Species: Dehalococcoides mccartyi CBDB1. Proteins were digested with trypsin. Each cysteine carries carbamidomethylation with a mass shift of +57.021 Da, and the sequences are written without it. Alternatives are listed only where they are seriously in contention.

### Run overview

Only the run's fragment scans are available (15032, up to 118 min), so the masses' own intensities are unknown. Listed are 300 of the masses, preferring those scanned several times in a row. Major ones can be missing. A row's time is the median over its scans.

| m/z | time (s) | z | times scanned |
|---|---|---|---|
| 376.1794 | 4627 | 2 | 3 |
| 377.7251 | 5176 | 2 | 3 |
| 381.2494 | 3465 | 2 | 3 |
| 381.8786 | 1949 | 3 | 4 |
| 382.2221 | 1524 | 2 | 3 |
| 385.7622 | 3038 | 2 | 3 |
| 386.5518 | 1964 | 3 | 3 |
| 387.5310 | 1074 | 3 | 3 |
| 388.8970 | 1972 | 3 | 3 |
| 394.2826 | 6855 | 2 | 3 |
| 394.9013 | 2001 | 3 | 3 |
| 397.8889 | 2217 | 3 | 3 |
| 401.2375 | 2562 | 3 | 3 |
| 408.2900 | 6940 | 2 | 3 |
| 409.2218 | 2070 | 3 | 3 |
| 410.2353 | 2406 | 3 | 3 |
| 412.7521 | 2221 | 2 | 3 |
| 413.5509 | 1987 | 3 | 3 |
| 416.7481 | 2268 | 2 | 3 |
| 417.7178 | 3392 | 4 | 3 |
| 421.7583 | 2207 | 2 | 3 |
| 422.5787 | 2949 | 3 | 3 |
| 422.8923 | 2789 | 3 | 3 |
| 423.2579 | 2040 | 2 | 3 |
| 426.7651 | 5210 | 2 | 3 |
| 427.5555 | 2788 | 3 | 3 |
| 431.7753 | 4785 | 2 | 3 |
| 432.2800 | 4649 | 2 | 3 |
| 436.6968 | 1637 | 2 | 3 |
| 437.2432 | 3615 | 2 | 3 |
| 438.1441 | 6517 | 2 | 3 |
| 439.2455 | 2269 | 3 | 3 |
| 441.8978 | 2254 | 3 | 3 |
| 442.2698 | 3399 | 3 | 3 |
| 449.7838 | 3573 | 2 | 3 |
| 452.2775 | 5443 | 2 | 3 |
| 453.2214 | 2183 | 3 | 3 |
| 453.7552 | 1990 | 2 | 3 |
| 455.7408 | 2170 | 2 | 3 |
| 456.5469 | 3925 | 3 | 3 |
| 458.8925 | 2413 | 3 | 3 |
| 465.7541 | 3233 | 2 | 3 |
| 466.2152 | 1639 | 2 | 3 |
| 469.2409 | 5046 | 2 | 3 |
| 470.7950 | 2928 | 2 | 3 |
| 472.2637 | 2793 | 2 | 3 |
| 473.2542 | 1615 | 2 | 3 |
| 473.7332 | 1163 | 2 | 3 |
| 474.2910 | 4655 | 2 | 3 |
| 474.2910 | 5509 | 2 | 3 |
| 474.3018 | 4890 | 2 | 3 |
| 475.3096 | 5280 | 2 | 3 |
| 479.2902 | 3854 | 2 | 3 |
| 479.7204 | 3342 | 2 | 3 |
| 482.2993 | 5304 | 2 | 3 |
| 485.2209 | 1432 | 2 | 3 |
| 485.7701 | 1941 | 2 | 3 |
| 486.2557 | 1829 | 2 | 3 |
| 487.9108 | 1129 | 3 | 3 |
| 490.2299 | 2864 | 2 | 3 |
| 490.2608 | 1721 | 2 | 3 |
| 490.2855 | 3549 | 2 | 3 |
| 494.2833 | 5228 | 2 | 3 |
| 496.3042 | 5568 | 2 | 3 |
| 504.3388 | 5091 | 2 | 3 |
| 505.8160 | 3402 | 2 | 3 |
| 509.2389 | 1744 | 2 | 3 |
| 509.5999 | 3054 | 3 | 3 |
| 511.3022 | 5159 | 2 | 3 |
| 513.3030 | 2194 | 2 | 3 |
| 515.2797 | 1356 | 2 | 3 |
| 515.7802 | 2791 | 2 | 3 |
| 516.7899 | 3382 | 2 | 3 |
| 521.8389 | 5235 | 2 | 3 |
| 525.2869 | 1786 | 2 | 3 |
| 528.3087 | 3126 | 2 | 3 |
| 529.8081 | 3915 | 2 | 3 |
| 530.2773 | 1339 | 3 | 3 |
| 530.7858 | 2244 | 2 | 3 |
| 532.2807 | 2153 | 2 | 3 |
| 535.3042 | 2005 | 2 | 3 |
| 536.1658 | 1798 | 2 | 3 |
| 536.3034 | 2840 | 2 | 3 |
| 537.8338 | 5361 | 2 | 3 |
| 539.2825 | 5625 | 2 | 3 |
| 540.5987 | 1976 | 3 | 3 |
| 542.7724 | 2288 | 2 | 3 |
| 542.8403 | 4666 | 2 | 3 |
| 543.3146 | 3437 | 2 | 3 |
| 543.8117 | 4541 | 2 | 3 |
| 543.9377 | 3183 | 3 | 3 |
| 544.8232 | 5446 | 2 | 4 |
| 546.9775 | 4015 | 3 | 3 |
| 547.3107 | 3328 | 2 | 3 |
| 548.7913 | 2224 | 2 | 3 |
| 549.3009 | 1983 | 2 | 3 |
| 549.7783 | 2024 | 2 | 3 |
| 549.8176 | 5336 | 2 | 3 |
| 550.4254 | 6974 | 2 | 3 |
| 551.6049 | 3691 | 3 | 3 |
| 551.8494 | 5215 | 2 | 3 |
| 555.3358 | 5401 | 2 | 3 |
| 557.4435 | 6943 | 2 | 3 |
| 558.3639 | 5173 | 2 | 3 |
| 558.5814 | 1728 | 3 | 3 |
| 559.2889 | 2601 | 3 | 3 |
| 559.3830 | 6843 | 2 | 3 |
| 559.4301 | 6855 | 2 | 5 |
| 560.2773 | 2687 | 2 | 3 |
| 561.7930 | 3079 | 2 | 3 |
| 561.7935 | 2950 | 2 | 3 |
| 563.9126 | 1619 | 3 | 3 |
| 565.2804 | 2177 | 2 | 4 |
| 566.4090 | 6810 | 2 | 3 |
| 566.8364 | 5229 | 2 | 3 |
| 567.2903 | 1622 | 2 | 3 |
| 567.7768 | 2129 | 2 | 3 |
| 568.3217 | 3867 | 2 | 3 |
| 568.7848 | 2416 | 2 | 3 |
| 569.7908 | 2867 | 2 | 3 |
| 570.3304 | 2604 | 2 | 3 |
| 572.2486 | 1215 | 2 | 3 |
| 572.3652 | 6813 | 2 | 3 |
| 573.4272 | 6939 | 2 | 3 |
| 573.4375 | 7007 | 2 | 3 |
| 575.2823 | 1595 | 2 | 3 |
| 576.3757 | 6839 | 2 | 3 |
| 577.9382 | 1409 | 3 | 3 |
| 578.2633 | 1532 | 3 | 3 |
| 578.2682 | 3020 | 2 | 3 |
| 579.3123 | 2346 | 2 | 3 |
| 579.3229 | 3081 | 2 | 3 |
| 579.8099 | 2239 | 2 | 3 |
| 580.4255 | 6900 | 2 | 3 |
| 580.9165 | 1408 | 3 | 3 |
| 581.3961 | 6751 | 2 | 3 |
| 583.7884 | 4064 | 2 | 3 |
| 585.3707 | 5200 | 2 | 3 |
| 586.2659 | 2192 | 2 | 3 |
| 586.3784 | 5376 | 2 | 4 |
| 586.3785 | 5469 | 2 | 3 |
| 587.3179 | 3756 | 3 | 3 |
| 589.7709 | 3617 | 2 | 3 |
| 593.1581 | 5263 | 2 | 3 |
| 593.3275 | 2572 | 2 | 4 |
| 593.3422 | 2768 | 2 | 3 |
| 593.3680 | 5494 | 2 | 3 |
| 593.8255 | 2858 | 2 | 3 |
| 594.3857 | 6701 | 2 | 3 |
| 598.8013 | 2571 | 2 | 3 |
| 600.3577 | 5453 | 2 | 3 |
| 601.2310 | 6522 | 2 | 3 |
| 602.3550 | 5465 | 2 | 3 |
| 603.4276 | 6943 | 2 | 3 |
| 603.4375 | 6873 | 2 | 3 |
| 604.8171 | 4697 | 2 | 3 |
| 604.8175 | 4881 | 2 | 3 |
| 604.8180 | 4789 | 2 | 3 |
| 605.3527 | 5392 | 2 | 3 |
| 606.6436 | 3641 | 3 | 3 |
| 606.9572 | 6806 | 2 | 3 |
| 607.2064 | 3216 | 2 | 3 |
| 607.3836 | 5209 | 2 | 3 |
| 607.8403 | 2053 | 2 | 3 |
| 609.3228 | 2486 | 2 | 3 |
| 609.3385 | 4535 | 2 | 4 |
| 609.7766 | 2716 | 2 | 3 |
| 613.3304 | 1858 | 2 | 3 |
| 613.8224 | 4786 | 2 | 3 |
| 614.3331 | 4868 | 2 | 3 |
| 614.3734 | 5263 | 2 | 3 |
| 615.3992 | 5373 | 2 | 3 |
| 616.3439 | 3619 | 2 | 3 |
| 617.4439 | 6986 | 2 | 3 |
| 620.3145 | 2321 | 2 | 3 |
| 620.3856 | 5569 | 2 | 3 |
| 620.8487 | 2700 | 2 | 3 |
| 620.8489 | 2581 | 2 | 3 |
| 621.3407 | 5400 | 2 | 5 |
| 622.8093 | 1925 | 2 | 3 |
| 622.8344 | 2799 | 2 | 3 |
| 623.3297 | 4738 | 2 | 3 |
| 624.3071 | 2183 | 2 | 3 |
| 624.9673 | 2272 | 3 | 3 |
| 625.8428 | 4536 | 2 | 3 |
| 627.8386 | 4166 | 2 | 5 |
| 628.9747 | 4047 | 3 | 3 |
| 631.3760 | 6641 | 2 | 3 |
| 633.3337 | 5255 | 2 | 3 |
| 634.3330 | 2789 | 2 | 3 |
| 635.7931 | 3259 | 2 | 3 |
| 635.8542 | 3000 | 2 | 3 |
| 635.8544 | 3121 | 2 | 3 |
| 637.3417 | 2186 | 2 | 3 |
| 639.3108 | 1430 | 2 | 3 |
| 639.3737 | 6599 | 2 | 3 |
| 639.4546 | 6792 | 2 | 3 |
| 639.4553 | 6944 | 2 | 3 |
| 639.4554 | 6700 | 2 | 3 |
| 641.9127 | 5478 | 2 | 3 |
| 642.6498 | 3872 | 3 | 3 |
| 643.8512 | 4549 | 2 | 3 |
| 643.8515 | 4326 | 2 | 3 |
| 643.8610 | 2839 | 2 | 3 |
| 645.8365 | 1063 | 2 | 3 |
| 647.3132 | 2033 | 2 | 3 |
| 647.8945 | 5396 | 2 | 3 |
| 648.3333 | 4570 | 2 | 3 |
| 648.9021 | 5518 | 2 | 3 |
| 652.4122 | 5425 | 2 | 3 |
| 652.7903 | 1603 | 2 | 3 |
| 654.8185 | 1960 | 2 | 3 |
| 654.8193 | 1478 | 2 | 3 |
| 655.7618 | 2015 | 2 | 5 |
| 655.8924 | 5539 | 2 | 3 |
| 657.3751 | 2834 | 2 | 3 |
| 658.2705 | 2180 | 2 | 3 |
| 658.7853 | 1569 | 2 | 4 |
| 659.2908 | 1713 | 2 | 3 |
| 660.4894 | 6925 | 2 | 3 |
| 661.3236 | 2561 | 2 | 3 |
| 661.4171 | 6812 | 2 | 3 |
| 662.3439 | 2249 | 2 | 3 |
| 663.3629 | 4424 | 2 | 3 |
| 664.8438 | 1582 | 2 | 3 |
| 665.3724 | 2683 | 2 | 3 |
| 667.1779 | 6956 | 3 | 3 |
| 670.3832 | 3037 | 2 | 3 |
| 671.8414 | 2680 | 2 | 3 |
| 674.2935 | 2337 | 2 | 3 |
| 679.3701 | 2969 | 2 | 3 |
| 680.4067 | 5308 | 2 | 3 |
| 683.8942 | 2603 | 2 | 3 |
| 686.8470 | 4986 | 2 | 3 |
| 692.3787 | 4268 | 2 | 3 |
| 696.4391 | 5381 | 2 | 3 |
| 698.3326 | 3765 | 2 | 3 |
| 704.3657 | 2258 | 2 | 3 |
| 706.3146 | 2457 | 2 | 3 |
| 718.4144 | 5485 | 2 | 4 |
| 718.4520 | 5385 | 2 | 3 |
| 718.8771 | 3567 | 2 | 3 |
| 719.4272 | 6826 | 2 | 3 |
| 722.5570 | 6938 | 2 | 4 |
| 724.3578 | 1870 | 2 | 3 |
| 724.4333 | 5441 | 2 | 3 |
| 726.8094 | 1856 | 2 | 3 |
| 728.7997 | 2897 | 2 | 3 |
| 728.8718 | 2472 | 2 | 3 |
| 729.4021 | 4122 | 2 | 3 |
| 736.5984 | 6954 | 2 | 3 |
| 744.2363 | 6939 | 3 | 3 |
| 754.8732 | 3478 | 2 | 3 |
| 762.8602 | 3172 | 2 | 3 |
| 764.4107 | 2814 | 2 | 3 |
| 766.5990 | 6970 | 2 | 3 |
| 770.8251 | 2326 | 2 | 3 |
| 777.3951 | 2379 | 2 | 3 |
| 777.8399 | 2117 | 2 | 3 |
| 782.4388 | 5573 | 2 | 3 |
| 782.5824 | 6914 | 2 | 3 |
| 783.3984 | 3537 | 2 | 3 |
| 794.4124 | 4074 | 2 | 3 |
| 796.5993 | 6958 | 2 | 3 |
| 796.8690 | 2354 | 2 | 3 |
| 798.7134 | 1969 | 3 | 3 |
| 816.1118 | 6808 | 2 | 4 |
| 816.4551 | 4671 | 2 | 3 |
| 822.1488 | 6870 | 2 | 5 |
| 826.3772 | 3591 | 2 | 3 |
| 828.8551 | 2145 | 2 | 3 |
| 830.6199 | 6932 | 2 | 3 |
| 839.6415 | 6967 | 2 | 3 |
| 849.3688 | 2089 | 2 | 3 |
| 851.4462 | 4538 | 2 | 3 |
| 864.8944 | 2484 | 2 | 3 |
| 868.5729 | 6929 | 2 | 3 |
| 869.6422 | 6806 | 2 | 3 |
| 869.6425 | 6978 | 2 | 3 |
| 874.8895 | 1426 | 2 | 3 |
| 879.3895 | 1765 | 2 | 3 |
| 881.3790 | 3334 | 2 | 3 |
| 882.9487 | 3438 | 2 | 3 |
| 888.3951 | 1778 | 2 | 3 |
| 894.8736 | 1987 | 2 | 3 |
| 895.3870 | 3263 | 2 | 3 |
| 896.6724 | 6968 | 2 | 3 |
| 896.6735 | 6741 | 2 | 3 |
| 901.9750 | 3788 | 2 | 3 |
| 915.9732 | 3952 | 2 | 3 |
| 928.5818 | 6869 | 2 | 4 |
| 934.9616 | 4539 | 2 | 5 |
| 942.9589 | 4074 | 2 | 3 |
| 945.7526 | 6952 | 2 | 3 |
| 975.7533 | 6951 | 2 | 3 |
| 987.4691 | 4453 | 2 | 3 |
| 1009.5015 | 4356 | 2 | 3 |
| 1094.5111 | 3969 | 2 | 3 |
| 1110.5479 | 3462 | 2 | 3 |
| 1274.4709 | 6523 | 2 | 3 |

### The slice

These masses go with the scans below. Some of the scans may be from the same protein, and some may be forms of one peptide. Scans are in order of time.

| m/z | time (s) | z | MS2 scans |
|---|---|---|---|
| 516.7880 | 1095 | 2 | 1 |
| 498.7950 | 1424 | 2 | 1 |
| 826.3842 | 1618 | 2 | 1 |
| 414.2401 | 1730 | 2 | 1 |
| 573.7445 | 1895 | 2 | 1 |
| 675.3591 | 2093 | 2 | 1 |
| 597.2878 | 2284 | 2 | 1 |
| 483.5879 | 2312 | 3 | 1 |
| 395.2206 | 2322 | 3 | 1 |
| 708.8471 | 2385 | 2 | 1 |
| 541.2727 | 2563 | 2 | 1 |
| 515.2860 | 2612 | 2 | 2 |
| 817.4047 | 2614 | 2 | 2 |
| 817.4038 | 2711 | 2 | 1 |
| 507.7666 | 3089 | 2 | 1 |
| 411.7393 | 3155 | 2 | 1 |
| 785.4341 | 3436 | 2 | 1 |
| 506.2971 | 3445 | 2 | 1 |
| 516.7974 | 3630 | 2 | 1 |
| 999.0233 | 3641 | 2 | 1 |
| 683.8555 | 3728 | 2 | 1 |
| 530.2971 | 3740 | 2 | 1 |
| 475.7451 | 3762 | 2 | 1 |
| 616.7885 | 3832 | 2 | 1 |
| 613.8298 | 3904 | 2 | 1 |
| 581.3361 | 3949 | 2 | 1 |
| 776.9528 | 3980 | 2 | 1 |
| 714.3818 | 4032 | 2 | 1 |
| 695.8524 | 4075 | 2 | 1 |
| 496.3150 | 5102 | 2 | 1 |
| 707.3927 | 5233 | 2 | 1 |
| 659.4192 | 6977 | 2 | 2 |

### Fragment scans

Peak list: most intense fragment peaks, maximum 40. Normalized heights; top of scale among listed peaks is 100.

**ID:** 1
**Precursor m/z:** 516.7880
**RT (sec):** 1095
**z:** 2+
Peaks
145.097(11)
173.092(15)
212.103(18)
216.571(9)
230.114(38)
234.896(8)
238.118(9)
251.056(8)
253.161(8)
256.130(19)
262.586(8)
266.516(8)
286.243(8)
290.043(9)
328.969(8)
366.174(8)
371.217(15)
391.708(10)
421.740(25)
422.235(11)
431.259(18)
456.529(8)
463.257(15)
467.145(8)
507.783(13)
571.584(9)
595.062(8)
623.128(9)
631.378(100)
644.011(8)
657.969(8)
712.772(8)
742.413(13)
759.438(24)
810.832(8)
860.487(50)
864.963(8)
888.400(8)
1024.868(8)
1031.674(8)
Best hit: ATTQISGQVK [90%]
From: Cobyric acid synthase (cobQ, Q3ZXQ8)
Fragment matches: 145.10 [a2] | 173.09 [b2] | 212.10 [internal TQ-H2O] | 230.11 [internal TQ] | 256.13 [b3-H2O] | 371.22 [y7-H2O²⁺] | 421.74 [y8-H2O²⁺] | 422.24 [y8-NH3²⁺] | 431.26 [y4] | 507.78 [precursor-H2O²⁺] | 631.38 [y6] | 742.41 [y7-NH3] | 759.44 [y7] | 860.49 [y8]

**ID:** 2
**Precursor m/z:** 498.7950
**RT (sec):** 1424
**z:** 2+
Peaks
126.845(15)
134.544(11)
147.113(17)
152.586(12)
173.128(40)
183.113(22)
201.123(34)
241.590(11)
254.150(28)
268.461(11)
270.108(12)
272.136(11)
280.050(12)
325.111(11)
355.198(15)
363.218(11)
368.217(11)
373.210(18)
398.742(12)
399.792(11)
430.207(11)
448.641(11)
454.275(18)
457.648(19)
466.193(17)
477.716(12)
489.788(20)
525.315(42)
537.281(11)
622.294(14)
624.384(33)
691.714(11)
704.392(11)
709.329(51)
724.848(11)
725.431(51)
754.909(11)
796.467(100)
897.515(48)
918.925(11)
Best hit: VTATVAGHIK [99%]
From: Large ribosomal subunit protein bL21 (rplU, Q3ZYN5)
Fragment matches: 147.11 [y1] | 173.13 [a2] | 183.11 [b2-H2O] | 201.12 [b2] | 254.15 [b3-H2O] | 355.20 [b4-H2O] | 363.22 [y7²⁺] | 373.21 [b4] | 398.74 [y8²⁺] | 454.28 [y4] | 489.79 [precursor-H2O²⁺] | 525.32 [y5] | 624.38 [y6] | 725.43 [y7] | 796.47 [y8] | 897.52 [y9]

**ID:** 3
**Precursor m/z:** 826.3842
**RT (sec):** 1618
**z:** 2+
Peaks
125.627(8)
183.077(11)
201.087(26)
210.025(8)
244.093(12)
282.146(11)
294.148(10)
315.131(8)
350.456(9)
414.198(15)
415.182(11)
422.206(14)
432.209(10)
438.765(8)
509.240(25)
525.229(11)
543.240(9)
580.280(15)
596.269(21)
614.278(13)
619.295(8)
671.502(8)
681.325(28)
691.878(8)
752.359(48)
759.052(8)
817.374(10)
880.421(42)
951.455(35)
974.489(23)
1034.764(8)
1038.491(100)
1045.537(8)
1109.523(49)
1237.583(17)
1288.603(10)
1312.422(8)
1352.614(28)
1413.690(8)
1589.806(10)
Best hit: EAVDQASAQATASGAM[Oxidation]K [99%]
From: Malonyl CoA-acyl carrier protein transacylase (fabD, A0A916KMW3)
Fragment matches: 183.08 [b2-H2O] | 201.09 [b2] | 244.09 [internal DQ] | 282.15 [b3-H2O] | 294.15 [y2] | 315.13 [internal DQA] | 414.20 [internal AVDQ] | 415.18 [b4] | 422.21 [y4] | 509.24 [y5] | 525.23 [b5-H2O] | 543.24 [b5] | 580.28 [y6] | 596.27 [b6-H2O] | 614.28 [b6] | 619.30 [y13²⁺] | 681.33 [y7] | 752.36 [y8] | 817.37 [precursor-H2O²⁺] | 880.42 [y9] | 951.46 [y10] | 974.49 [y11-CH4SO] | 1038.49 [y11] | 1109.52 [y12] | 1237.58 [y13] | 1288.60 [y14-CH4SO] | 1352.61 [y14]

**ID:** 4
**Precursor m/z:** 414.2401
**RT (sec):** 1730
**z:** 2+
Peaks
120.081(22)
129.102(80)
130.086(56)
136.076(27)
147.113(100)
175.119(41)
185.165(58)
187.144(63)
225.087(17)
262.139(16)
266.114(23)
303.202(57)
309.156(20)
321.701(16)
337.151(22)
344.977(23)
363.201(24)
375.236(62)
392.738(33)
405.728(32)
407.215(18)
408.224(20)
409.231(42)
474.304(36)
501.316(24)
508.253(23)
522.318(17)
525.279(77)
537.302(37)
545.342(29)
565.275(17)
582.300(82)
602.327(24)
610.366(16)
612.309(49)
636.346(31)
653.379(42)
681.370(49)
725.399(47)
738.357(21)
Best hit: [Carbamyl]-RLPDGVK [85%]
From: Imidazole glycerol phosphate synthase subunit HisH (hisH, Q3ZY50)
Fragment matches: 129.10 [y1-H2O] | 130.09 [y1-NH3] | 147.11 [y1] | 303.20 [y3] | 405.73 [precursor-NH3²⁺] | 508.25 [b4-NH3] | 525.28 [b4] | 565.28 [b5-NH3] | 582.30 [b5] | 681.37 [b6]

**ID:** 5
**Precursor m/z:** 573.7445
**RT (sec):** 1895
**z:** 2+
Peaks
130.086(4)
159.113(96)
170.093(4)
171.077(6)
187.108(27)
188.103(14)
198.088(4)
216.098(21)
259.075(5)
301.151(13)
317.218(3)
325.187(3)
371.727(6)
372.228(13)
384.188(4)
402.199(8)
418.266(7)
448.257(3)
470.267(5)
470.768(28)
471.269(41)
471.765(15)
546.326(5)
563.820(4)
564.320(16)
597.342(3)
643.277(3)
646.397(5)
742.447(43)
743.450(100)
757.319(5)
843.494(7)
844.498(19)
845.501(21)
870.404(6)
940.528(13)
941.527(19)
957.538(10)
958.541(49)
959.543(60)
Best hit: EM[Oxidation]LNSM[Oxidation]DFK [90%]
From: Malonyl CoA-acyl carrier protein transacylase (fabD, A0A916KMW3)
Fragment matches: 130.09 [y1-NH3] | 259.08 [b2-H2O] | 643.28 [y5] | 757.32 [y6] | 870.40 [y7]
Probable second peptide in the scan: SVNTPVQTGIK, 2+, precursor 572.32. Ions: 187.11 [b2] | 301.15 [b3] | 317.22 [y3] | 402.20 [b4] | 418.27 [y4] | 546.33 [y5] | 742.45 [y7] | 843.49 [y8] | 957.54 [y9]

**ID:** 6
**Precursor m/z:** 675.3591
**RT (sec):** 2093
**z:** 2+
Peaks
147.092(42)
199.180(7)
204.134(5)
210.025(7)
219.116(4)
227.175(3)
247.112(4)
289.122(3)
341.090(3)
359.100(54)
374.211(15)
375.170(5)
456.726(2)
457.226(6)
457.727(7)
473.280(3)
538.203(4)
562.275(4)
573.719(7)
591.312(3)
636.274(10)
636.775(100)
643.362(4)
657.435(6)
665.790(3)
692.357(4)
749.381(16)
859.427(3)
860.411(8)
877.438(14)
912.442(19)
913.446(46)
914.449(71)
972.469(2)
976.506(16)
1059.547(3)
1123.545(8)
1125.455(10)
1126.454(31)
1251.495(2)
Best hit: LIM[Oxidation]VQGTSSNVGK [99%]
From: Cobyric acid synthase (cobQ, Q3ZXQ8)
Fragment matches: 199.18 [a2] | 204.13 [y2] | 227.18 [b2] | 374.21 [b3] | 473.28 [b4] | 562.28 [y11²⁺] | 591.31 [y6] | 643.36 [precursor-CH4SO²⁺] | 692.36 [y7] | 749.38 [y8] | 859.43 [y9-H2O] | 860.41 [y9-NH3] | 877.44 [y9] | 976.51 [y10] | 1059.55 [y11-CH4SO] | 1123.55 [y11]

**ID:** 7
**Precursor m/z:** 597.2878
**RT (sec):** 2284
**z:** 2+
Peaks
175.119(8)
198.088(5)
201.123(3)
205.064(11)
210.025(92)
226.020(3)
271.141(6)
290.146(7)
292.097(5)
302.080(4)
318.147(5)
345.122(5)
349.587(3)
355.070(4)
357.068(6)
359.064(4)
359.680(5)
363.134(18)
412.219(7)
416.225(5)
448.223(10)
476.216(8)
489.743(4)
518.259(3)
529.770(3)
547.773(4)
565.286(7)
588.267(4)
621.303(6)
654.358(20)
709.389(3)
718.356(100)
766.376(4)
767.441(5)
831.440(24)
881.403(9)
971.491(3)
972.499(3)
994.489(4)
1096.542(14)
Best hit: ASGM[Oxidation]LPAM[Oxidation]LDR [95%]
From: Gamma-glutamyl phosphate reductase (proA, Q3ZYH9)
Fragment matches: 175.12 [y1] | 198.09 [b3-H2O] | 205.06 [internal GM[Oxidation]] | 290.15 [y2] | 292.10 [internal SGM[Oxidation]] | 318.15 [internal GM[Oxidation]L] | 345.12 [b4-H2O] | 359.68 [y6²⁺] | 363.13 [b4] | 412.22 [b5-CH4SO] | 416.23 [y7²⁺] | 448.22 [a5] | 476.22 [b5] | 489.74 [y8²⁺] | 565.29 [precursor-CH4SO²⁺] | 621.30 [y5] | 654.36 [y6-CH4SO] | 718.36 [y6] | 767.44 [y7-CH4SO] | 831.44 [y7]

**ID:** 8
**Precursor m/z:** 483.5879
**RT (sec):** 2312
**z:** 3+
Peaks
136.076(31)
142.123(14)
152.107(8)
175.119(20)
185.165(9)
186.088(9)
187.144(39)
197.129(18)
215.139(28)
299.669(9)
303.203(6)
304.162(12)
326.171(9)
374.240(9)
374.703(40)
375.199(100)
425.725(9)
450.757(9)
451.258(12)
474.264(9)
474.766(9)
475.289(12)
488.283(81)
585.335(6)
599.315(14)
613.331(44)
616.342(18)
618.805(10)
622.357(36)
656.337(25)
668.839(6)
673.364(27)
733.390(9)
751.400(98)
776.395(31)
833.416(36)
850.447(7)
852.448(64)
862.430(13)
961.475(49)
Best hit: LVRDEYGQIAER [99%]
From: Arsenite methyltransferase (cbdbA1384, A0A916NVW5)
Fragment matches: 136.08 [imm Y] | 175.12 [y1] | 185.17 [a2] | 186.09 [internal GQ] | 299.67 [y5-H2O²⁺] | 304.16 [y2] | 375.20 [y3] | 488.28 [y4] | 585.34 [a5] | 599.32 [y5-NH3] | 613.33 [b5] | 616.34 [y5] | 618.81 [y10²⁺] | 656.34 [y6-NH3] | 673.36 [y6] | 776.40 [b6] | 833.42 [b7] | 961.48 [b8]

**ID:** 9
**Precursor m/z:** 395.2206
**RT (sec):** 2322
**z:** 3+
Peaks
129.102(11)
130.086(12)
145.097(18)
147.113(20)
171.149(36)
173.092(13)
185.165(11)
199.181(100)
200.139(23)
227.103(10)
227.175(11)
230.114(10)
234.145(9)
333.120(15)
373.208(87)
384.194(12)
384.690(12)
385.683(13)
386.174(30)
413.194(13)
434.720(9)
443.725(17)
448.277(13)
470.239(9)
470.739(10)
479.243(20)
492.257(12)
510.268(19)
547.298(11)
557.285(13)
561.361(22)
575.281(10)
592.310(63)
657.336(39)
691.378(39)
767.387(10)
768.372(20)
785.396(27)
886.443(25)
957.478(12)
Best hit: LIATQFHPEK [99%]
From: Imidazole glycerol phosphate synthase subunit HisH (hisH, Q3ZY50)
Fragment matches: 129.10 [y1-H2O] | 130.09 [y1-NH3] | 145.10 [internal AT-CO] | 147.11 [y1] | 173.09 [internal AT] | 199.18 [a2] | 227.10 [internal PE] | 227.18 [b2] | 230.11 [internal TQ] | 373.21 [y3] | 384.19 [y6-H2O²⁺] | 384.69 [y6-NH3²⁺] | 413.19 [internal QFH] | 434.72 [y7-H2O²⁺] | 443.73 [y7²⁺] | 470.24 [y8-H2O²⁺] | 470.74 [y8-H2O²⁺ isotope] | 479.24 [y8²⁺] | 492.26 [y4-H2O] | 510.27 [y4] | 657.34 [y5] | 767.39 [y6-H2O] | 768.37 [y6-NH3] | 785.40 [y6] | 886.44 [y7] | 957.48 [y8]

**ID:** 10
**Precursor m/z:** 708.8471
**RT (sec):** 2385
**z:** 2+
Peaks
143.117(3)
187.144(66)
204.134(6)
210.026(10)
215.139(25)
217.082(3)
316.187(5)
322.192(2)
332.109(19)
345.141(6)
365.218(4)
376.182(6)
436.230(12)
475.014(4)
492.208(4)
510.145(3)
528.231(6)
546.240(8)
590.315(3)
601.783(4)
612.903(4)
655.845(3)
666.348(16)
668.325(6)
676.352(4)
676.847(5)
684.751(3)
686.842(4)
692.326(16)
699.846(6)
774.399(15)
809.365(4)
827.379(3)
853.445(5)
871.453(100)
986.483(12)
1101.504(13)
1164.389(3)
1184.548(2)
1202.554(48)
Best hit: TITDDPPSTLGDGK [99%]
From: DNA mismatch repair protein MutS (mutS, Q3ZYA0)
Fragment matches: 187.14 [a2] | 204.13 [y2] | 215.14 [b2] | 217.08 [internal TD] | 316.19 [b3] | 332.11 [internal TDD] | 376.18 [y4] | 436.23 [y9²⁺] | 528.23 [b5-H2O] | 546.24 [b5] | 590.32 [y6] | 601.78 [y12²⁺] | 699.85 [precursor-H2O²⁺] | 774.40 [y8] | 809.37 [b8-H2O] | 827.38 [b8] | 853.45 [y9-H2O] | 871.45 [y9] | 986.48 [y10] | 1101.50 [y11] | 1184.55 [y12-H2O] | 1202.55 [y12]

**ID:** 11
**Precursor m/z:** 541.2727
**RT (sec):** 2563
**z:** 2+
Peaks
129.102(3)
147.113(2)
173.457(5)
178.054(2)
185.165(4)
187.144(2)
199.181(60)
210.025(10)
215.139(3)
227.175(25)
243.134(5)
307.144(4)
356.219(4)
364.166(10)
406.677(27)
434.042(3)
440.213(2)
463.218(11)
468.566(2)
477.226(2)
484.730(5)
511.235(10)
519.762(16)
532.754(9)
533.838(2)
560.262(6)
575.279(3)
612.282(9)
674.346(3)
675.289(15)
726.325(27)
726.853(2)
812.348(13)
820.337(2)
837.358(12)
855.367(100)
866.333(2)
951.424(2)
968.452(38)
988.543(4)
Best hit: ILENTFGCK [99%]
From: Gamma-glutamyl phosphate reductase (proA, Q3ZYH9)
Fragment matches: 129.10 [y1-H2O] | 147.11 [y1] | 199.18 [a2] | 215.14 [internal LE-CO] | 227.18 [b2] | 243.13 [internal LE] | 307.14 [y2] | 356.22 [b3] | 364.17 [y3] | 484.73 [y8²⁺] | 511.24 [y4] | 532.75 [precursor-NH3²⁺] | 612.28 [y5] | 726.33 [y6] | 837.36 [y7-H2O] | 855.37 [y7] | 951.42 [y8-NH3] | 968.45 [y8]

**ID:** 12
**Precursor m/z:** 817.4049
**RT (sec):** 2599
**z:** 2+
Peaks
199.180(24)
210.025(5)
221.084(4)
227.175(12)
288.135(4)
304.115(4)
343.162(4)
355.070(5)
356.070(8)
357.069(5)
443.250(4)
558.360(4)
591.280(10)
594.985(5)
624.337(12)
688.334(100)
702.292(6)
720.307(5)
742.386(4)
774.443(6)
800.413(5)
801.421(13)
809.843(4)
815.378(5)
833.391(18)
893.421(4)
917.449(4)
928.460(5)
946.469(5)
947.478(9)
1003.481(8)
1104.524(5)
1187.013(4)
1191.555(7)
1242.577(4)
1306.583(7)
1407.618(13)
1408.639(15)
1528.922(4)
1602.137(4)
Best hit: IITDSTSDIPPEM[Oxidation]AK [99%]
From: DegV family protein (cbdbA1191, A0A916KMW6)
Fragment matches: 199.18 [a2] | 227.18 [b2] | 304.12 [internal TDS] | 443.25 [b4] | 591.28 [y5] | 624.34 [y6-CH4SO] | 688.33 [y6] | 801.42 [y7] | 815.38 [b8-H2O] | 833.39 [b8] | 928.46 [b9-H2O] | 946.47 [b9] | 1003.48 [y9] | 1104.52 [y10] | 1191.56 [y11] | 1242.58 [y12-CH4SO] | 1306.58 [y12] | 1407.62 [y13]

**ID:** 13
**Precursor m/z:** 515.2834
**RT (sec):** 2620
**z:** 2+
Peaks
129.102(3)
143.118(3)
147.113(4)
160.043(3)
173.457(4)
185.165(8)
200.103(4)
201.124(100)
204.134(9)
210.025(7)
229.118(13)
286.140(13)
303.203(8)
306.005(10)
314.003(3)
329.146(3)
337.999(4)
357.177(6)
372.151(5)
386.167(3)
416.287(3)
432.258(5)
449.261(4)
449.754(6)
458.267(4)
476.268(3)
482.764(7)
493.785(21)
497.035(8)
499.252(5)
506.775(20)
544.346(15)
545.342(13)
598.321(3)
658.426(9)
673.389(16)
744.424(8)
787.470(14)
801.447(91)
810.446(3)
Best hit: DIGAEGAIVGK [99%]
From: 1-(5-phosphoribosyl)-5-[(5-phosphoribosylamino)methylideneamino] imidazole-4-carboxamide isomerase (hisA, Q3ZYM9)
Fragment matches: 129.10 [y1-H2O] | 147.11 [y1] | 201.12 [a2] | 204.13 [y2] | 229.12 [b2] | 286.14 [b3] | 303.20 [y3] | 329.15 [internal AEGA] | 357.18 [b4] | 416.29 [y4] | 449.26 [y10-NH3²⁺] | 506.78 [precursor-NH3²⁺] | 544.35 [y6] | 673.39 [y7] | 744.42 [y8] | 801.45 [y9]

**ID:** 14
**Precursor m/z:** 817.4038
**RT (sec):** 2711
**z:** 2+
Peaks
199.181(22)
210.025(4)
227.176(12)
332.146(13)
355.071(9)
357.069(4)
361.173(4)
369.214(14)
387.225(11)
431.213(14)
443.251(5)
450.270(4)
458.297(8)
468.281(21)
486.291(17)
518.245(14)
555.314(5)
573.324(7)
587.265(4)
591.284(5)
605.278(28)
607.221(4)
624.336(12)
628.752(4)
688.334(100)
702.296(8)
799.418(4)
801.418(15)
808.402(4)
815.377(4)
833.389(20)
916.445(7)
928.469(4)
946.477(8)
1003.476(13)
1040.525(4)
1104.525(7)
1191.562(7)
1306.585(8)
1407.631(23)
The same precursor as scan 12, but 2 min later. Recurring here: scan 12's y5, y6, y7, y9, y10, y11, y12 and y13.
Best hit: IITDSTSDIPPEM[Oxidation]AK [99%]
From: DegV family protein (cbdbA1191, A0A916KMW6)
Fragment matches: 199.18 [a2] | 227.18 [b2] | 443.25 [b4] | 591.28 [y5] | 624.34 [y6-CH4SO] | 688.33 [y6] | 801.42 [y7] | 808.40 [precursor-H2O²⁺] | 815.38 [b8-H2O] | 833.39 [b8] | 916.45 [y8] | 928.47 [b9-H2O] | 946.48 [b9] | 1003.48 [y9] | 1040.53 [y10-CH4SO] | 1104.53 [y10] | 1191.56 [y11] | 1306.59 [y12] | 1407.63 [y13]

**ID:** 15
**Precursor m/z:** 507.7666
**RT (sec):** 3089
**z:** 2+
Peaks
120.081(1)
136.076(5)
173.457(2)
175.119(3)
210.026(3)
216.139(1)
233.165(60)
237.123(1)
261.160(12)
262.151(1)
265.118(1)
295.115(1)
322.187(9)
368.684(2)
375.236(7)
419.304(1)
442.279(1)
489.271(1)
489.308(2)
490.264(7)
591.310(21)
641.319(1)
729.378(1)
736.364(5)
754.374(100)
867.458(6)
Best hit: FIYTDISR [99%]
From: 1-(5-phosphoribosyl)-5-[(5-phosphoribosylamino)methylideneamino] imidazole-4-carboxamide isomerase (hisA, Q3ZYM9)
Fragment matches: 120.08 [imm F] | 136.08 [imm Y] | 175.12 [y1] | 233.17 [a2] | 237.12 [y4-NH3²⁺] | 261.16 [b2] | 262.15 [y2] | 265.12 [internal YT] | 368.68 [y6-H2O²⁺] | 375.24 [y3] | 490.26 [y4] | 591.31 [y5] | 736.36 [y6-H2O] | 754.37 [y6] | 867.46 [y7]

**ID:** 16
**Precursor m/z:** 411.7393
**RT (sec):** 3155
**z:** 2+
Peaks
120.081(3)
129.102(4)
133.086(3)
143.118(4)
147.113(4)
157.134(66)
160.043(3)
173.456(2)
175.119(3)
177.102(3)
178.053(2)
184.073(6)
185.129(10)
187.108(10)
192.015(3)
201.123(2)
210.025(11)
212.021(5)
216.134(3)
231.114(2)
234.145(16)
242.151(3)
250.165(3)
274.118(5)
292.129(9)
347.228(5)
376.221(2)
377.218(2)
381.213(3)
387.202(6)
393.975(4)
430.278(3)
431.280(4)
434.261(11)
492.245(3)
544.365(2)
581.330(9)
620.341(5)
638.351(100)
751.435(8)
Best hit: ALGFSLSK [99%]
From: Malonyl CoA-acyl carrier protein transacylase (fabD, A0A916KMW3)
Fragment matches: 120.08 [imm F] | 129.10 [y1-H2O] | 147.11 [y1] | 157.13 [a2] | 185.13 [b2] | 201.12 [internal SL] | 216.13 [y2-H2O] | 234.15 [y2] | 242.15 [b3] | 274.12 [internal GFS-H2O] | 292.13 [internal GFS] | 347.23 [y3] | 376.22 [y7²⁺] | 434.26 [y4] | 581.33 [y5] | 620.34 [y6-H2O] | 638.35 [y6] | 751.44 [y7]

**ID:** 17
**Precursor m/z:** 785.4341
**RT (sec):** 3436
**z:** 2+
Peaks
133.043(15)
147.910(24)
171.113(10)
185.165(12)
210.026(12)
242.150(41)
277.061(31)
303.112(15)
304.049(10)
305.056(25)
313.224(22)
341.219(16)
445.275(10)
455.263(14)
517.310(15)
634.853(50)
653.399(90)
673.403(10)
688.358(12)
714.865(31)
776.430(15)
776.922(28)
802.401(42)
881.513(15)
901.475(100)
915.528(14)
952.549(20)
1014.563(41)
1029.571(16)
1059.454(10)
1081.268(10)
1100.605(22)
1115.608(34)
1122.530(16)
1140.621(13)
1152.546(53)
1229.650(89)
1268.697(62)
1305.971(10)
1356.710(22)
Best hit: IGAVNTIVNENGQLK [99%]
From: Shikimate dehydrogenase (NADP(+)) (aroE, Q3ZZN3)
Fragment matches: 171.11 [b2] | 242.15 [b3] | 313.22 [a4] | 341.22 [b4] | 445.28 [y4] | 455.26 [b5] | 688.36 [y6] | 776.43 [precursor-H2O²⁺] | 776.92 [precursor-NH3²⁺] | 802.40 [y7] | 901.48 [y8] | 1014.56 [y9] | 1115.61 [y10] | 1229.65 [y11]
Probable second peptide in the scan: AACPAANIEGVTLQR, 2+, precursor 785.91. Ions: 303.11 [b3] | 517.31 [y4] | 673.40 [y6] | 915.53 [y8] | 1029.57 [y9] | 1100.61 [y10] | 1268.70 [y12]

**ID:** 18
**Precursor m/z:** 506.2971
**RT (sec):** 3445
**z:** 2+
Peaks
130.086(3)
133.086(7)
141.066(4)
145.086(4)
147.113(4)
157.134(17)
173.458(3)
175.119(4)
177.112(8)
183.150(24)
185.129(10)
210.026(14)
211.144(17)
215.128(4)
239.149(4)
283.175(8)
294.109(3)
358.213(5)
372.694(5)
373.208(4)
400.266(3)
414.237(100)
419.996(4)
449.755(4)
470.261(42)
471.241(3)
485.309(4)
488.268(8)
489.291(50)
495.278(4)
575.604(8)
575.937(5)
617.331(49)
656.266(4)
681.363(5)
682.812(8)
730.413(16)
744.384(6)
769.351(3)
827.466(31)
Best hit: LAPLFPPEK [99%]
From: DegV family protein (cbdbA1191, A0A916KMW6)
Fragment matches: 130.09 [y1-NH3] | 147.11 [y1] | 157.13 [a2] | 183.15 [internal PL-CO] | 185.13 [b2] | 211.14 [internal PL] | 358.21 [internal PLF] | 373.21 [y3] | 414.24 [y7²⁺] | 449.76 [y8²⁺] | 470.26 [y4] | 617.33 [y5] | 681.36 [internal PLFPPE] | 730.41 [y6] | 827.47 [y7]

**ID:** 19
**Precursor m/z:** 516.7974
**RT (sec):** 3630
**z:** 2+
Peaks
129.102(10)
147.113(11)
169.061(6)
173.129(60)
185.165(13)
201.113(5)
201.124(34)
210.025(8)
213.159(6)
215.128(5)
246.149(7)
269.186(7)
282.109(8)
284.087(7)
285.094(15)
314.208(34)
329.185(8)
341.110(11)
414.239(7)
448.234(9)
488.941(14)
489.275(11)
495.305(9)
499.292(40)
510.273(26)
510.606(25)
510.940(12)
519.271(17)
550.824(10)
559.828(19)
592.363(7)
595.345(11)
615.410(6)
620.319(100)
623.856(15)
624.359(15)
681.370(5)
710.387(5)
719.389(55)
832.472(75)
Best hit: SILVTALCR [99%]
From: Cobyric acid synthase (cobQ, Q3ZXQ8)
Fragment matches: 173.13 [a2] | 185.17 [internal LV-CO] | 201.12 [b2] | 213.16 [internal LV] | 314.21 [b3] | 448.23 [y3] | 519.27 [y4] | 620.32 [y5] | 719.39 [y6] | 832.47 [y7]

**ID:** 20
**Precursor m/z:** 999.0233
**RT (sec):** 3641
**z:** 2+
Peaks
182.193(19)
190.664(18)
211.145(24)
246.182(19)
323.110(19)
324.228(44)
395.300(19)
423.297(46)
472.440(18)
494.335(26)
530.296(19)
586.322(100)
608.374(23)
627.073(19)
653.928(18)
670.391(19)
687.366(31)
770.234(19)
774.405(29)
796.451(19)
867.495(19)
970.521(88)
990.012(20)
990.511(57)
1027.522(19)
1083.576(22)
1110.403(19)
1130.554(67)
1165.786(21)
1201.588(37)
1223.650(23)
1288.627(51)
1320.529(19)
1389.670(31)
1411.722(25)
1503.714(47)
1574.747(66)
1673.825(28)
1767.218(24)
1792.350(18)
Best hit: IPLVANTSACPVSTPQDVK [99%]
From: Malonyl CoA-acyl carrier protein transacylase (fabD, A0A916KMW3)
Fragment matches: 211.15 [b2] | 246.18 [y2] | 324.23 [b3] | 395.30 [a4] | 423.30 [b4] | 494.34 [b5] | 586.32 [y5] | 608.37 [b6] | 687.37 [y6] | 774.41 [y7] | 796.45 [b8] | 867.50 [b9] | 970.52 [y9] | 990.01 [precursor-H2O²⁺] | 990.51 [precursor-NH3²⁺] | 1027.52 [b10] | 1130.55 [y10] | 1201.59 [y11] | 1223.65 [b12] | 1288.63 [y12] | 1389.67 [y13] | 1411.72 [b14] | 1503.71 [y14] | 1574.75 [y15] | 1673.83 [y16]

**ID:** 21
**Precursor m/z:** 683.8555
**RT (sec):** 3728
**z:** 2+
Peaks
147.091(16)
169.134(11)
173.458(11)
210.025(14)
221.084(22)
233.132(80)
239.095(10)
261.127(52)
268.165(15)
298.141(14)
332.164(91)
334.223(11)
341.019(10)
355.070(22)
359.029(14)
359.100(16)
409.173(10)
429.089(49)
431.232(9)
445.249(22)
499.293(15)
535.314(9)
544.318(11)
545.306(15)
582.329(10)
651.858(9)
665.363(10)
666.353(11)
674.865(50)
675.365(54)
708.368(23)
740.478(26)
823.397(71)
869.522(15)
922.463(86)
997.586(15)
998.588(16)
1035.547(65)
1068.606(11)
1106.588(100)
Best hit: M[Oxidation]IALVDYGGGNLK [99%]
From: Imidazole glycerol phosphate synthase subunit HisH (hisH, Q3ZY50)
Fragment matches: 233.13 [a2] | 261.13 [b2] | 268.17 [b3-CH4SO] | 332.16 [b3] | 445.25 [b4] | 544.32 [b5] | 545.31 [y6] | 651.86 [precursor-CH4SO²⁺] | 708.37 [y7] | 823.40 [y8] | 922.46 [y9] | 1035.55 [y10] | 1106.59 [y11]

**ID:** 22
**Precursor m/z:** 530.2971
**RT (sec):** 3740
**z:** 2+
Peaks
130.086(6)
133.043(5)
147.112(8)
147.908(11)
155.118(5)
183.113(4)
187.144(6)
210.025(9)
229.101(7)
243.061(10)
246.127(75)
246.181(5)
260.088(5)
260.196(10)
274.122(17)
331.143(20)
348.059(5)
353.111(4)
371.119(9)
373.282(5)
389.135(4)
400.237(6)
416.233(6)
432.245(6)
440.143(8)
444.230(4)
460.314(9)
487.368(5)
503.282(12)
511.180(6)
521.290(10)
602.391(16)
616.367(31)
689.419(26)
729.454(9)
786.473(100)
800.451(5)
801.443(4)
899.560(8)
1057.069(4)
Best hit: CLGILAGEVK [99%]
From: Imidazole glycerol phosphate synthase subunit HisH (hisH, Q3ZY50)
Fragment matches: 130.09 [y1-NH3] | 133.04 [a1] | 147.11 [y1] | 246.13 [a2] | 246.18 [y2] | 274.12 [b2] | 331.14 [b3] | 416.23 [a4] | 432.25 [y4] | 444.23 [b4] | 503.28 [y5] | 521.29 [precursor-H2O²⁺] | 616.37 [y6] | 729.45 [y7] | 786.47 [y8] | 899.56 [y9]

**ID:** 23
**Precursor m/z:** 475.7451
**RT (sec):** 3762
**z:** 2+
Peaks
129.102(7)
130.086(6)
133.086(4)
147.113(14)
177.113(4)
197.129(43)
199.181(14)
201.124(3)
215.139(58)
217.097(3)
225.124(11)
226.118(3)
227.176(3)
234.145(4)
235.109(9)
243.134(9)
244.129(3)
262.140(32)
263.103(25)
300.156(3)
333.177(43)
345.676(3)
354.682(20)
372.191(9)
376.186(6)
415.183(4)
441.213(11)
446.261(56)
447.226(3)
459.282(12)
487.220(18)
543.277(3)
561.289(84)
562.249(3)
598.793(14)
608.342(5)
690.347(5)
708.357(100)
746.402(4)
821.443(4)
Best hit: ELFDLADK [99%]
From: Malonyl CoA-acyl carrier protein transacylase (fabD, A0A916KMW3)
Fragment matches: 129.10 [y1-H2O] | 130.09 [y1-NH3] | 147.11 [y1] | 215.14 [a2] | 225.12 [b2-H2O] | 235.11 [internal FD-CO] | 243.13 [b2] | 244.13 [y2-H2O] | 262.14 [y2] | 263.10 [internal FD] | 300.16 [internal DLA] | 333.18 [y3] | 345.68 [y6-H2O²⁺] | 354.68 [y6²⁺] | 372.19 [b3-H2O] | 376.19 [internal LFD] | 415.18 [internal DLAD] | 446.26 [y4] | 447.23 [internal FDLA] | 487.22 [b4-H2O] | 543.28 [y5-H2O] | 561.29 [y5] | 690.35 [y6-H2O] | 708.36 [y6] | 821.44 [y7]

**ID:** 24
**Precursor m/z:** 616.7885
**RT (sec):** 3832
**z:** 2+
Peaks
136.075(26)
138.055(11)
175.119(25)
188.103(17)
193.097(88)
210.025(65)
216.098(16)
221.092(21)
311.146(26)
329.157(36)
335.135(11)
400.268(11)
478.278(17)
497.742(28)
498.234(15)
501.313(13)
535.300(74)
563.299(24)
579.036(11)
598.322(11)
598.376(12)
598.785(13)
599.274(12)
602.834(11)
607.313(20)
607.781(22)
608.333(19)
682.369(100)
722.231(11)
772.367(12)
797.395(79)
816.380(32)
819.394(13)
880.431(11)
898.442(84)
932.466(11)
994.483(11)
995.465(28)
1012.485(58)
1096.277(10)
Best hit: GYNTDFGGFVR [99%]
From: Shikimate dehydrogenase (NADP(+)) (aroE, Q3ZZN3)
Fragment matches: 136.08 [imm Y] | 175.12 [y1] | 188.10 [internal NT-CO] | 193.10 [a2] | 216.10 [internal NT] | 221.09 [b2] | 335.14 [b3] | 478.28 [y4] | 497.74 [y9-H2O²⁺] | 498.23 [y9-NH3²⁺] | 535.30 [y5] | 607.78 [precursor-H2O²⁺] | 682.37 [y6] | 797.40 [y7] | 880.43 [y8-H2O] | 898.44 [y8] | 994.48 [y9-H2O] | 995.47 [y9-NH3] | 1012.49 [y9]

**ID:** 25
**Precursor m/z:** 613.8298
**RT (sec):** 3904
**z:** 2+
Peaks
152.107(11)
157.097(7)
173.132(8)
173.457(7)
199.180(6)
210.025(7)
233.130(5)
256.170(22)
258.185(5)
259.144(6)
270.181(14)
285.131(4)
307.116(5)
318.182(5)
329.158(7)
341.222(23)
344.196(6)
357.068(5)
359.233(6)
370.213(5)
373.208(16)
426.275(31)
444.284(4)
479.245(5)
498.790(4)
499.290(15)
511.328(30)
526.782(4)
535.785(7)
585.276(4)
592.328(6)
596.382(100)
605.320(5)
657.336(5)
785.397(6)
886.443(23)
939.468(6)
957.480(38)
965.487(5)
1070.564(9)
Against scan 9, this peptide measures about 43.01 Da heavier. Shared peaks include scan 9's y3, y5, y6, y7, y8 and y8²⁺. Moved by the same mass: scan 9's b2 to 270.18.
Best hit: [Carbamyl]-LIATQFHPEK [75%]
From: Imidazole glycerol phosphate synthase subunit HisH (hisH, Q3ZY50), if the peptide is right
Fragment matches: 157.10 [b1] | 270.18 [b2] | 341.22 [b3] | 373.21 [y3] | 479.25 [y8²⁺] | 526.78 [y9-H2O²⁺] | 535.79 [y9²⁺] | 605.32 [precursor-NH3²⁺] | 657.34 [y5] | 785.40 [y6] | 886.44 [y7] | 939.47 [y8-H2O] | 957.48 [y8] | 1070.56 [y9]

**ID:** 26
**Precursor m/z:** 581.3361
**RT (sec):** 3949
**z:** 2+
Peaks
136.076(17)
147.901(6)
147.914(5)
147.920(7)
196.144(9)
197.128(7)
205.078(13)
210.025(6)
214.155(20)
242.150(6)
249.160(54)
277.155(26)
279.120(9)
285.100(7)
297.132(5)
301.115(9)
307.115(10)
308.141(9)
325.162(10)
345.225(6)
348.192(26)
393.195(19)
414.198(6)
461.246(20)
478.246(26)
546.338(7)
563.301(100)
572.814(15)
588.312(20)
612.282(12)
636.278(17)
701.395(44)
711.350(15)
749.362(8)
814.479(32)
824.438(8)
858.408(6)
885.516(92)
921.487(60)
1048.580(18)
Best hit: IYAILNEGIR [99%]
From: Cobyric acid synthase (cobQ, Q3ZXQ8)
Fragment matches: 136.08 [imm Y] | 249.16 [a2] | 277.16 [b2] | 301.12 [internal NEG] | 345.23 [y3] | 348.19 [b3] | 414.20 [internal LNEG] | 588.31 [y5] | 701.40 [y6] | 814.48 [y7] | 885.52 [y8] | 1048.58 [y9]

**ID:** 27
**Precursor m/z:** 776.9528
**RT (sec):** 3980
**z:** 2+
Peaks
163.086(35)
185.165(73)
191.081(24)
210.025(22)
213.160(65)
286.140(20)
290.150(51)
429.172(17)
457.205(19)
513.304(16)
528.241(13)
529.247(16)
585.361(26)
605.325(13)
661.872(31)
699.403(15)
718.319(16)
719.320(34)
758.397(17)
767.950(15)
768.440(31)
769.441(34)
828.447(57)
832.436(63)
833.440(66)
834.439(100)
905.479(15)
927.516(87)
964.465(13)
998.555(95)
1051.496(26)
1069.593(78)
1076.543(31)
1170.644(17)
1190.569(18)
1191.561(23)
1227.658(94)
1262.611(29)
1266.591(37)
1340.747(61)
Best hit: VILGTAAVENPELVK [99%]
From: 1-(5-phosphoribosyl)-5-[(5-phosphoribosylamino)methylideneamino] imidazole-4-carboxamide isomerase (hisA, Q3ZYM9)
Fragment matches: 185.17 [a2] | 213.16 [b2] | 585.36 [y5] | 605.33 [y12-H2O²⁺] | 661.87 [y13-H2O²⁺] | 699.40 [y6] | 767.95 [precursor-H2O²⁺] | 768.44 [precursor-NH3²⁺] | 828.45 [y7] | 927.52 [y8] | 998.56 [y9] | 1069.59 [y10] | 1170.64 [y11] | 1227.66 [y12] | 1340.75 [y13]

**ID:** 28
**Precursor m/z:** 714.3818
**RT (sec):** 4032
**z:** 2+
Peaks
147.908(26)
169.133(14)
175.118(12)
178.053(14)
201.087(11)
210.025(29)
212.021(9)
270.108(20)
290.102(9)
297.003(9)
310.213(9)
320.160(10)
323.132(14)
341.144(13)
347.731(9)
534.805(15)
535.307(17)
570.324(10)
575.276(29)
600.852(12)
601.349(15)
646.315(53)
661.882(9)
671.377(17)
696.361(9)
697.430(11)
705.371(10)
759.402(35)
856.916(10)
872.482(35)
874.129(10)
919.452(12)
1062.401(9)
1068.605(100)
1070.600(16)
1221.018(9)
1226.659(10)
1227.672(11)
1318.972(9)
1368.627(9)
Best hit: EASAPVLLAGDIDR at M+1 [99%]
From: Cobyric acid synthase (cobQ, Q3ZXQ8)
Fragment matches: 175.12 [y1] | 201.09 [b2] | 270.11 [b3-H2O] | 310.21 [internal PVL] | 341.14 [b4-H2O] | 534.81 [y10²⁺] | 535.31 [y10²⁺ isotope] | 570.32 [y11²⁺] | 575.28 [y5] | 646.32 [y6] | 705.37 [precursor-NH3²⁺] | 759.40 [y7] | 872.48 [y8] | 1068.61 [y10]

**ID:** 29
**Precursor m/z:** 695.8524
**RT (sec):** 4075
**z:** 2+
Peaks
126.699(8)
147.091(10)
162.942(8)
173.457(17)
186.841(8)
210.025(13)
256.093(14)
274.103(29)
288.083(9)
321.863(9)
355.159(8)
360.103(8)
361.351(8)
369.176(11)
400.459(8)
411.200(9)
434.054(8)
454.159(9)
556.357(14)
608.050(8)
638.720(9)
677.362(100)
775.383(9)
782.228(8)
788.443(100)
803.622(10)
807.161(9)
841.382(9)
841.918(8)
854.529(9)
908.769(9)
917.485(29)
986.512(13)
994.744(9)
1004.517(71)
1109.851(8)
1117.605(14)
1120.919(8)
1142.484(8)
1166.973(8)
Best hit: DGTLSEPNFAAIR [90%]
From: 1-(5-phosphoribosyl)-5-[(5-phosphoribosylamino)methylideneamino] imidazole-4-carboxamide isomerase (hisA, Q3ZYM9)
Fragment matches: 256.09 [b3-H2O] | 274.10 [b3] | 369.18 [b4-H2O] | 788.44 [y7] | 917.49 [y8] | 986.51 [y9-H2O] | 1004.52 [y9] | 1117.61 [y10]

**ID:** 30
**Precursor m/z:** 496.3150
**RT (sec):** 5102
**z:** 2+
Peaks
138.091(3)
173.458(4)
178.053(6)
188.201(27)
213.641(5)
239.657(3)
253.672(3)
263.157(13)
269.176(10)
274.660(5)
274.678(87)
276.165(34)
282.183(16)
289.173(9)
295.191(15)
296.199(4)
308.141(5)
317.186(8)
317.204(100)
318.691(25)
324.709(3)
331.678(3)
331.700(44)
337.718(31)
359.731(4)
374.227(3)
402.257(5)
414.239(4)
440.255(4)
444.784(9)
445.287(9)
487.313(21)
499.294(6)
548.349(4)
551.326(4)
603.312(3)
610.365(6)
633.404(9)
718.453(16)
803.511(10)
Best hit: none found

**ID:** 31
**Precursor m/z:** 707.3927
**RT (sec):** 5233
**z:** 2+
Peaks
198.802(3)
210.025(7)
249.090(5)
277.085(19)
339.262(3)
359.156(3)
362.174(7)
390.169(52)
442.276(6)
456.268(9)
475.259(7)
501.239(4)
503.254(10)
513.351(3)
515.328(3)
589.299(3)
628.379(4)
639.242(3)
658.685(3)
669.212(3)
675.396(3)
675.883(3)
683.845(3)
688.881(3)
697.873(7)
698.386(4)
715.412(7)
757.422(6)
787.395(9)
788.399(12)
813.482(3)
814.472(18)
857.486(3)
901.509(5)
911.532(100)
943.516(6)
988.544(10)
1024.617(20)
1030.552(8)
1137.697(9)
Best hit: M[Oxidation]EIIPAIDILGGR [90%]
From: a variant or close relative of 1-(5-phosphoribosyl)-5-[(5-phosphoribosylamino)methylideneamino] imidazole-4-carboxamide isomerase (hisA, Q3ZYM9)
Fragment matches: 249.09 [a2] | 277.09 [b2] | 362.17 [a3] | 390.17 [b3] | 456.27 [y9²⁺] | 475.26 [a4] | 503.25 [b4] | 515.33 [y5] | 675.40 [precursor-CH4SO²⁺] | 698.39 [precursor-H2O²⁺] | 814.47 [y8] | 911.53 [y9] | 1024.62 [y10] | 1137.70 [y11]

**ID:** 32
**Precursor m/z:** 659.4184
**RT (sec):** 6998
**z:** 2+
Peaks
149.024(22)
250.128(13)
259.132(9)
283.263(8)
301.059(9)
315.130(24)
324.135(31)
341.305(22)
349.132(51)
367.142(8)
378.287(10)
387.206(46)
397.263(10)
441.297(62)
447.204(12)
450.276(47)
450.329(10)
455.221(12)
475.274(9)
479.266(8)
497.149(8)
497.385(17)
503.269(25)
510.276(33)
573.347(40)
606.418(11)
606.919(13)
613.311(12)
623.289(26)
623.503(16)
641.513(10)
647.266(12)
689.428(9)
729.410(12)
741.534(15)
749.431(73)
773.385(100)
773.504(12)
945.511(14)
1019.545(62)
Best hit: no peptide assigned

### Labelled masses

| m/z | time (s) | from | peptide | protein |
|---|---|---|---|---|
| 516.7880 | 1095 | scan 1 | ATTQISGQVK | cobQ |
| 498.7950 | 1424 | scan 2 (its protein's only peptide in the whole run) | VTATVAGHIK | rplU (rests on one peptide) |
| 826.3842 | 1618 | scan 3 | EAVDQASAQATASGAM[Oxidation]K | fabD |
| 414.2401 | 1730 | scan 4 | [Carbamyl]-RLPDGVK | hisH |
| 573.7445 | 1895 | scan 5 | EM[Oxidation]LNSM[Oxidation]DFK | fabD |
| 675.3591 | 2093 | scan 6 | LIM[Oxidation]VQGTSSNVGK | cobQ |
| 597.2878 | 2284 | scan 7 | ASGM[Oxidation]LPAM[Oxidation]LDR | proA |
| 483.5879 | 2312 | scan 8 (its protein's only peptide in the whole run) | LVRDEYGQIAER | Arsenite methyltransferase (A0A916NVW5) (rests on one peptide) |
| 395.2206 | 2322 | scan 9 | LIATQFHPEK | hisH |
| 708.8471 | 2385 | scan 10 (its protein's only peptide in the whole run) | TITDDPPSTLGDGK | mutS (rests on one peptide) |
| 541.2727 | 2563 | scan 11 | ILENTFGCK | proA |
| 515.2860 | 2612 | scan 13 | DIGAEGAIVGK | hisA |
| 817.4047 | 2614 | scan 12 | IITDSTSDIPPEM[Oxidation]AK | DegV family protein (A0A916KMW6) |
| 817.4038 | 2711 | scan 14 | IITDSTSDIPPEM[Oxidation]AK | DegV family protein (A0A916KMW6) |
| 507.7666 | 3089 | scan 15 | FIYTDISR | hisA |
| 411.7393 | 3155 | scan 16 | ALGFSLSK | fabD |
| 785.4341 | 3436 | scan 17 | IGAVNTIVNENGQLK | aroE |
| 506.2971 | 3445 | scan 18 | LAPLFPPEK | DegV family protein (A0A916KMW6) |
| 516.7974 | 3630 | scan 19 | SILVTALCR | cobQ |
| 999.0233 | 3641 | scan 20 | IPLVANTSACPVSTPQDVK | fabD |
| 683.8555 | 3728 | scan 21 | M[Oxidation]IALVDYGGGNLK | hisH |
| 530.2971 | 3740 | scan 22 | CLGILAGEVK | hisH |
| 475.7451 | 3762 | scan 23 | ELFDLADK | fabD |
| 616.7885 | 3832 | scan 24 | GYNTDFGGFVR | aroE |
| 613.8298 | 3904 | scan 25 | [Carbamyl]-LIATQFHPEK (uncertain) | hisH, if the peptide is right |
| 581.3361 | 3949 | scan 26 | IYAILNEGIR | cobQ |
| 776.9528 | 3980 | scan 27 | VILGTAAVENPELVK | hisA |
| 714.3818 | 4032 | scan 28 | EASAPVLLAGDIDR at M+1 | cobQ |
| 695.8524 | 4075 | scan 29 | DGTLSEPNFAAIR | hisA |
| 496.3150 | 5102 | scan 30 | not assigned | - |
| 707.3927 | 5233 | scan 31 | M[Oxidation]EIIPAIDILGGR | a variant or close relative of hisA |
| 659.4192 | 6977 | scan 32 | not assigned | - |

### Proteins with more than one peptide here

- Scans 1, 6, 19, 26 and 28: 5 peptides of Cobyric acid synthase (cobQ, Q3ZXQ8). These scans cover residues 4-25, 155-168, 371-380 and 494-503 of its 503 residues.
- Scans 3, 5, 16, 20 and 23: 5 peptides of Malonyl CoA-acyl carrier protein transacylase (fabD, A0A916KMW3). These scans cover residues 33-48, 176-192, 216-224 and 228-246 of its 310 residues.
- Scans 4, 9, 21 and 22: 4 peptides of Imidazole glycerol phosphate synthase subunit HisH (hisH, Q3ZY50). These scans cover residues 1-13, 97-113 and 175-184 of its 205 residues. Scan 25 may belong here too.
- Scans 7 and 11: 2 peptides of Gamma-glutamyl phosphate reductase (proA, Q3ZYH9). These scans cover residues 61-71 and 299-307 of its 424 residues.
- Scans 12, 14 and 18: 2 peptides of DegV family protein (cbdbA1191, A0A916KMW6). These scans cover residues 5-19 and 245-253 of its 280 residues.
- Scans 13, 15, 27, 29 and 31: 5 peptides of 1-(5-phosphoribosyl)-5-[(5-phosphoribosylamino)methylideneamino] imidazole-4-carboxamide isomerase (hisA, Q3ZYM9) or of its close relatives.
- Scans 17 and 24: 2 peptides of Shikimate dehydrogenase (NADP(+)) (aroE, Q3ZZN3). These scans cover residues 87-112 of its 286 residues.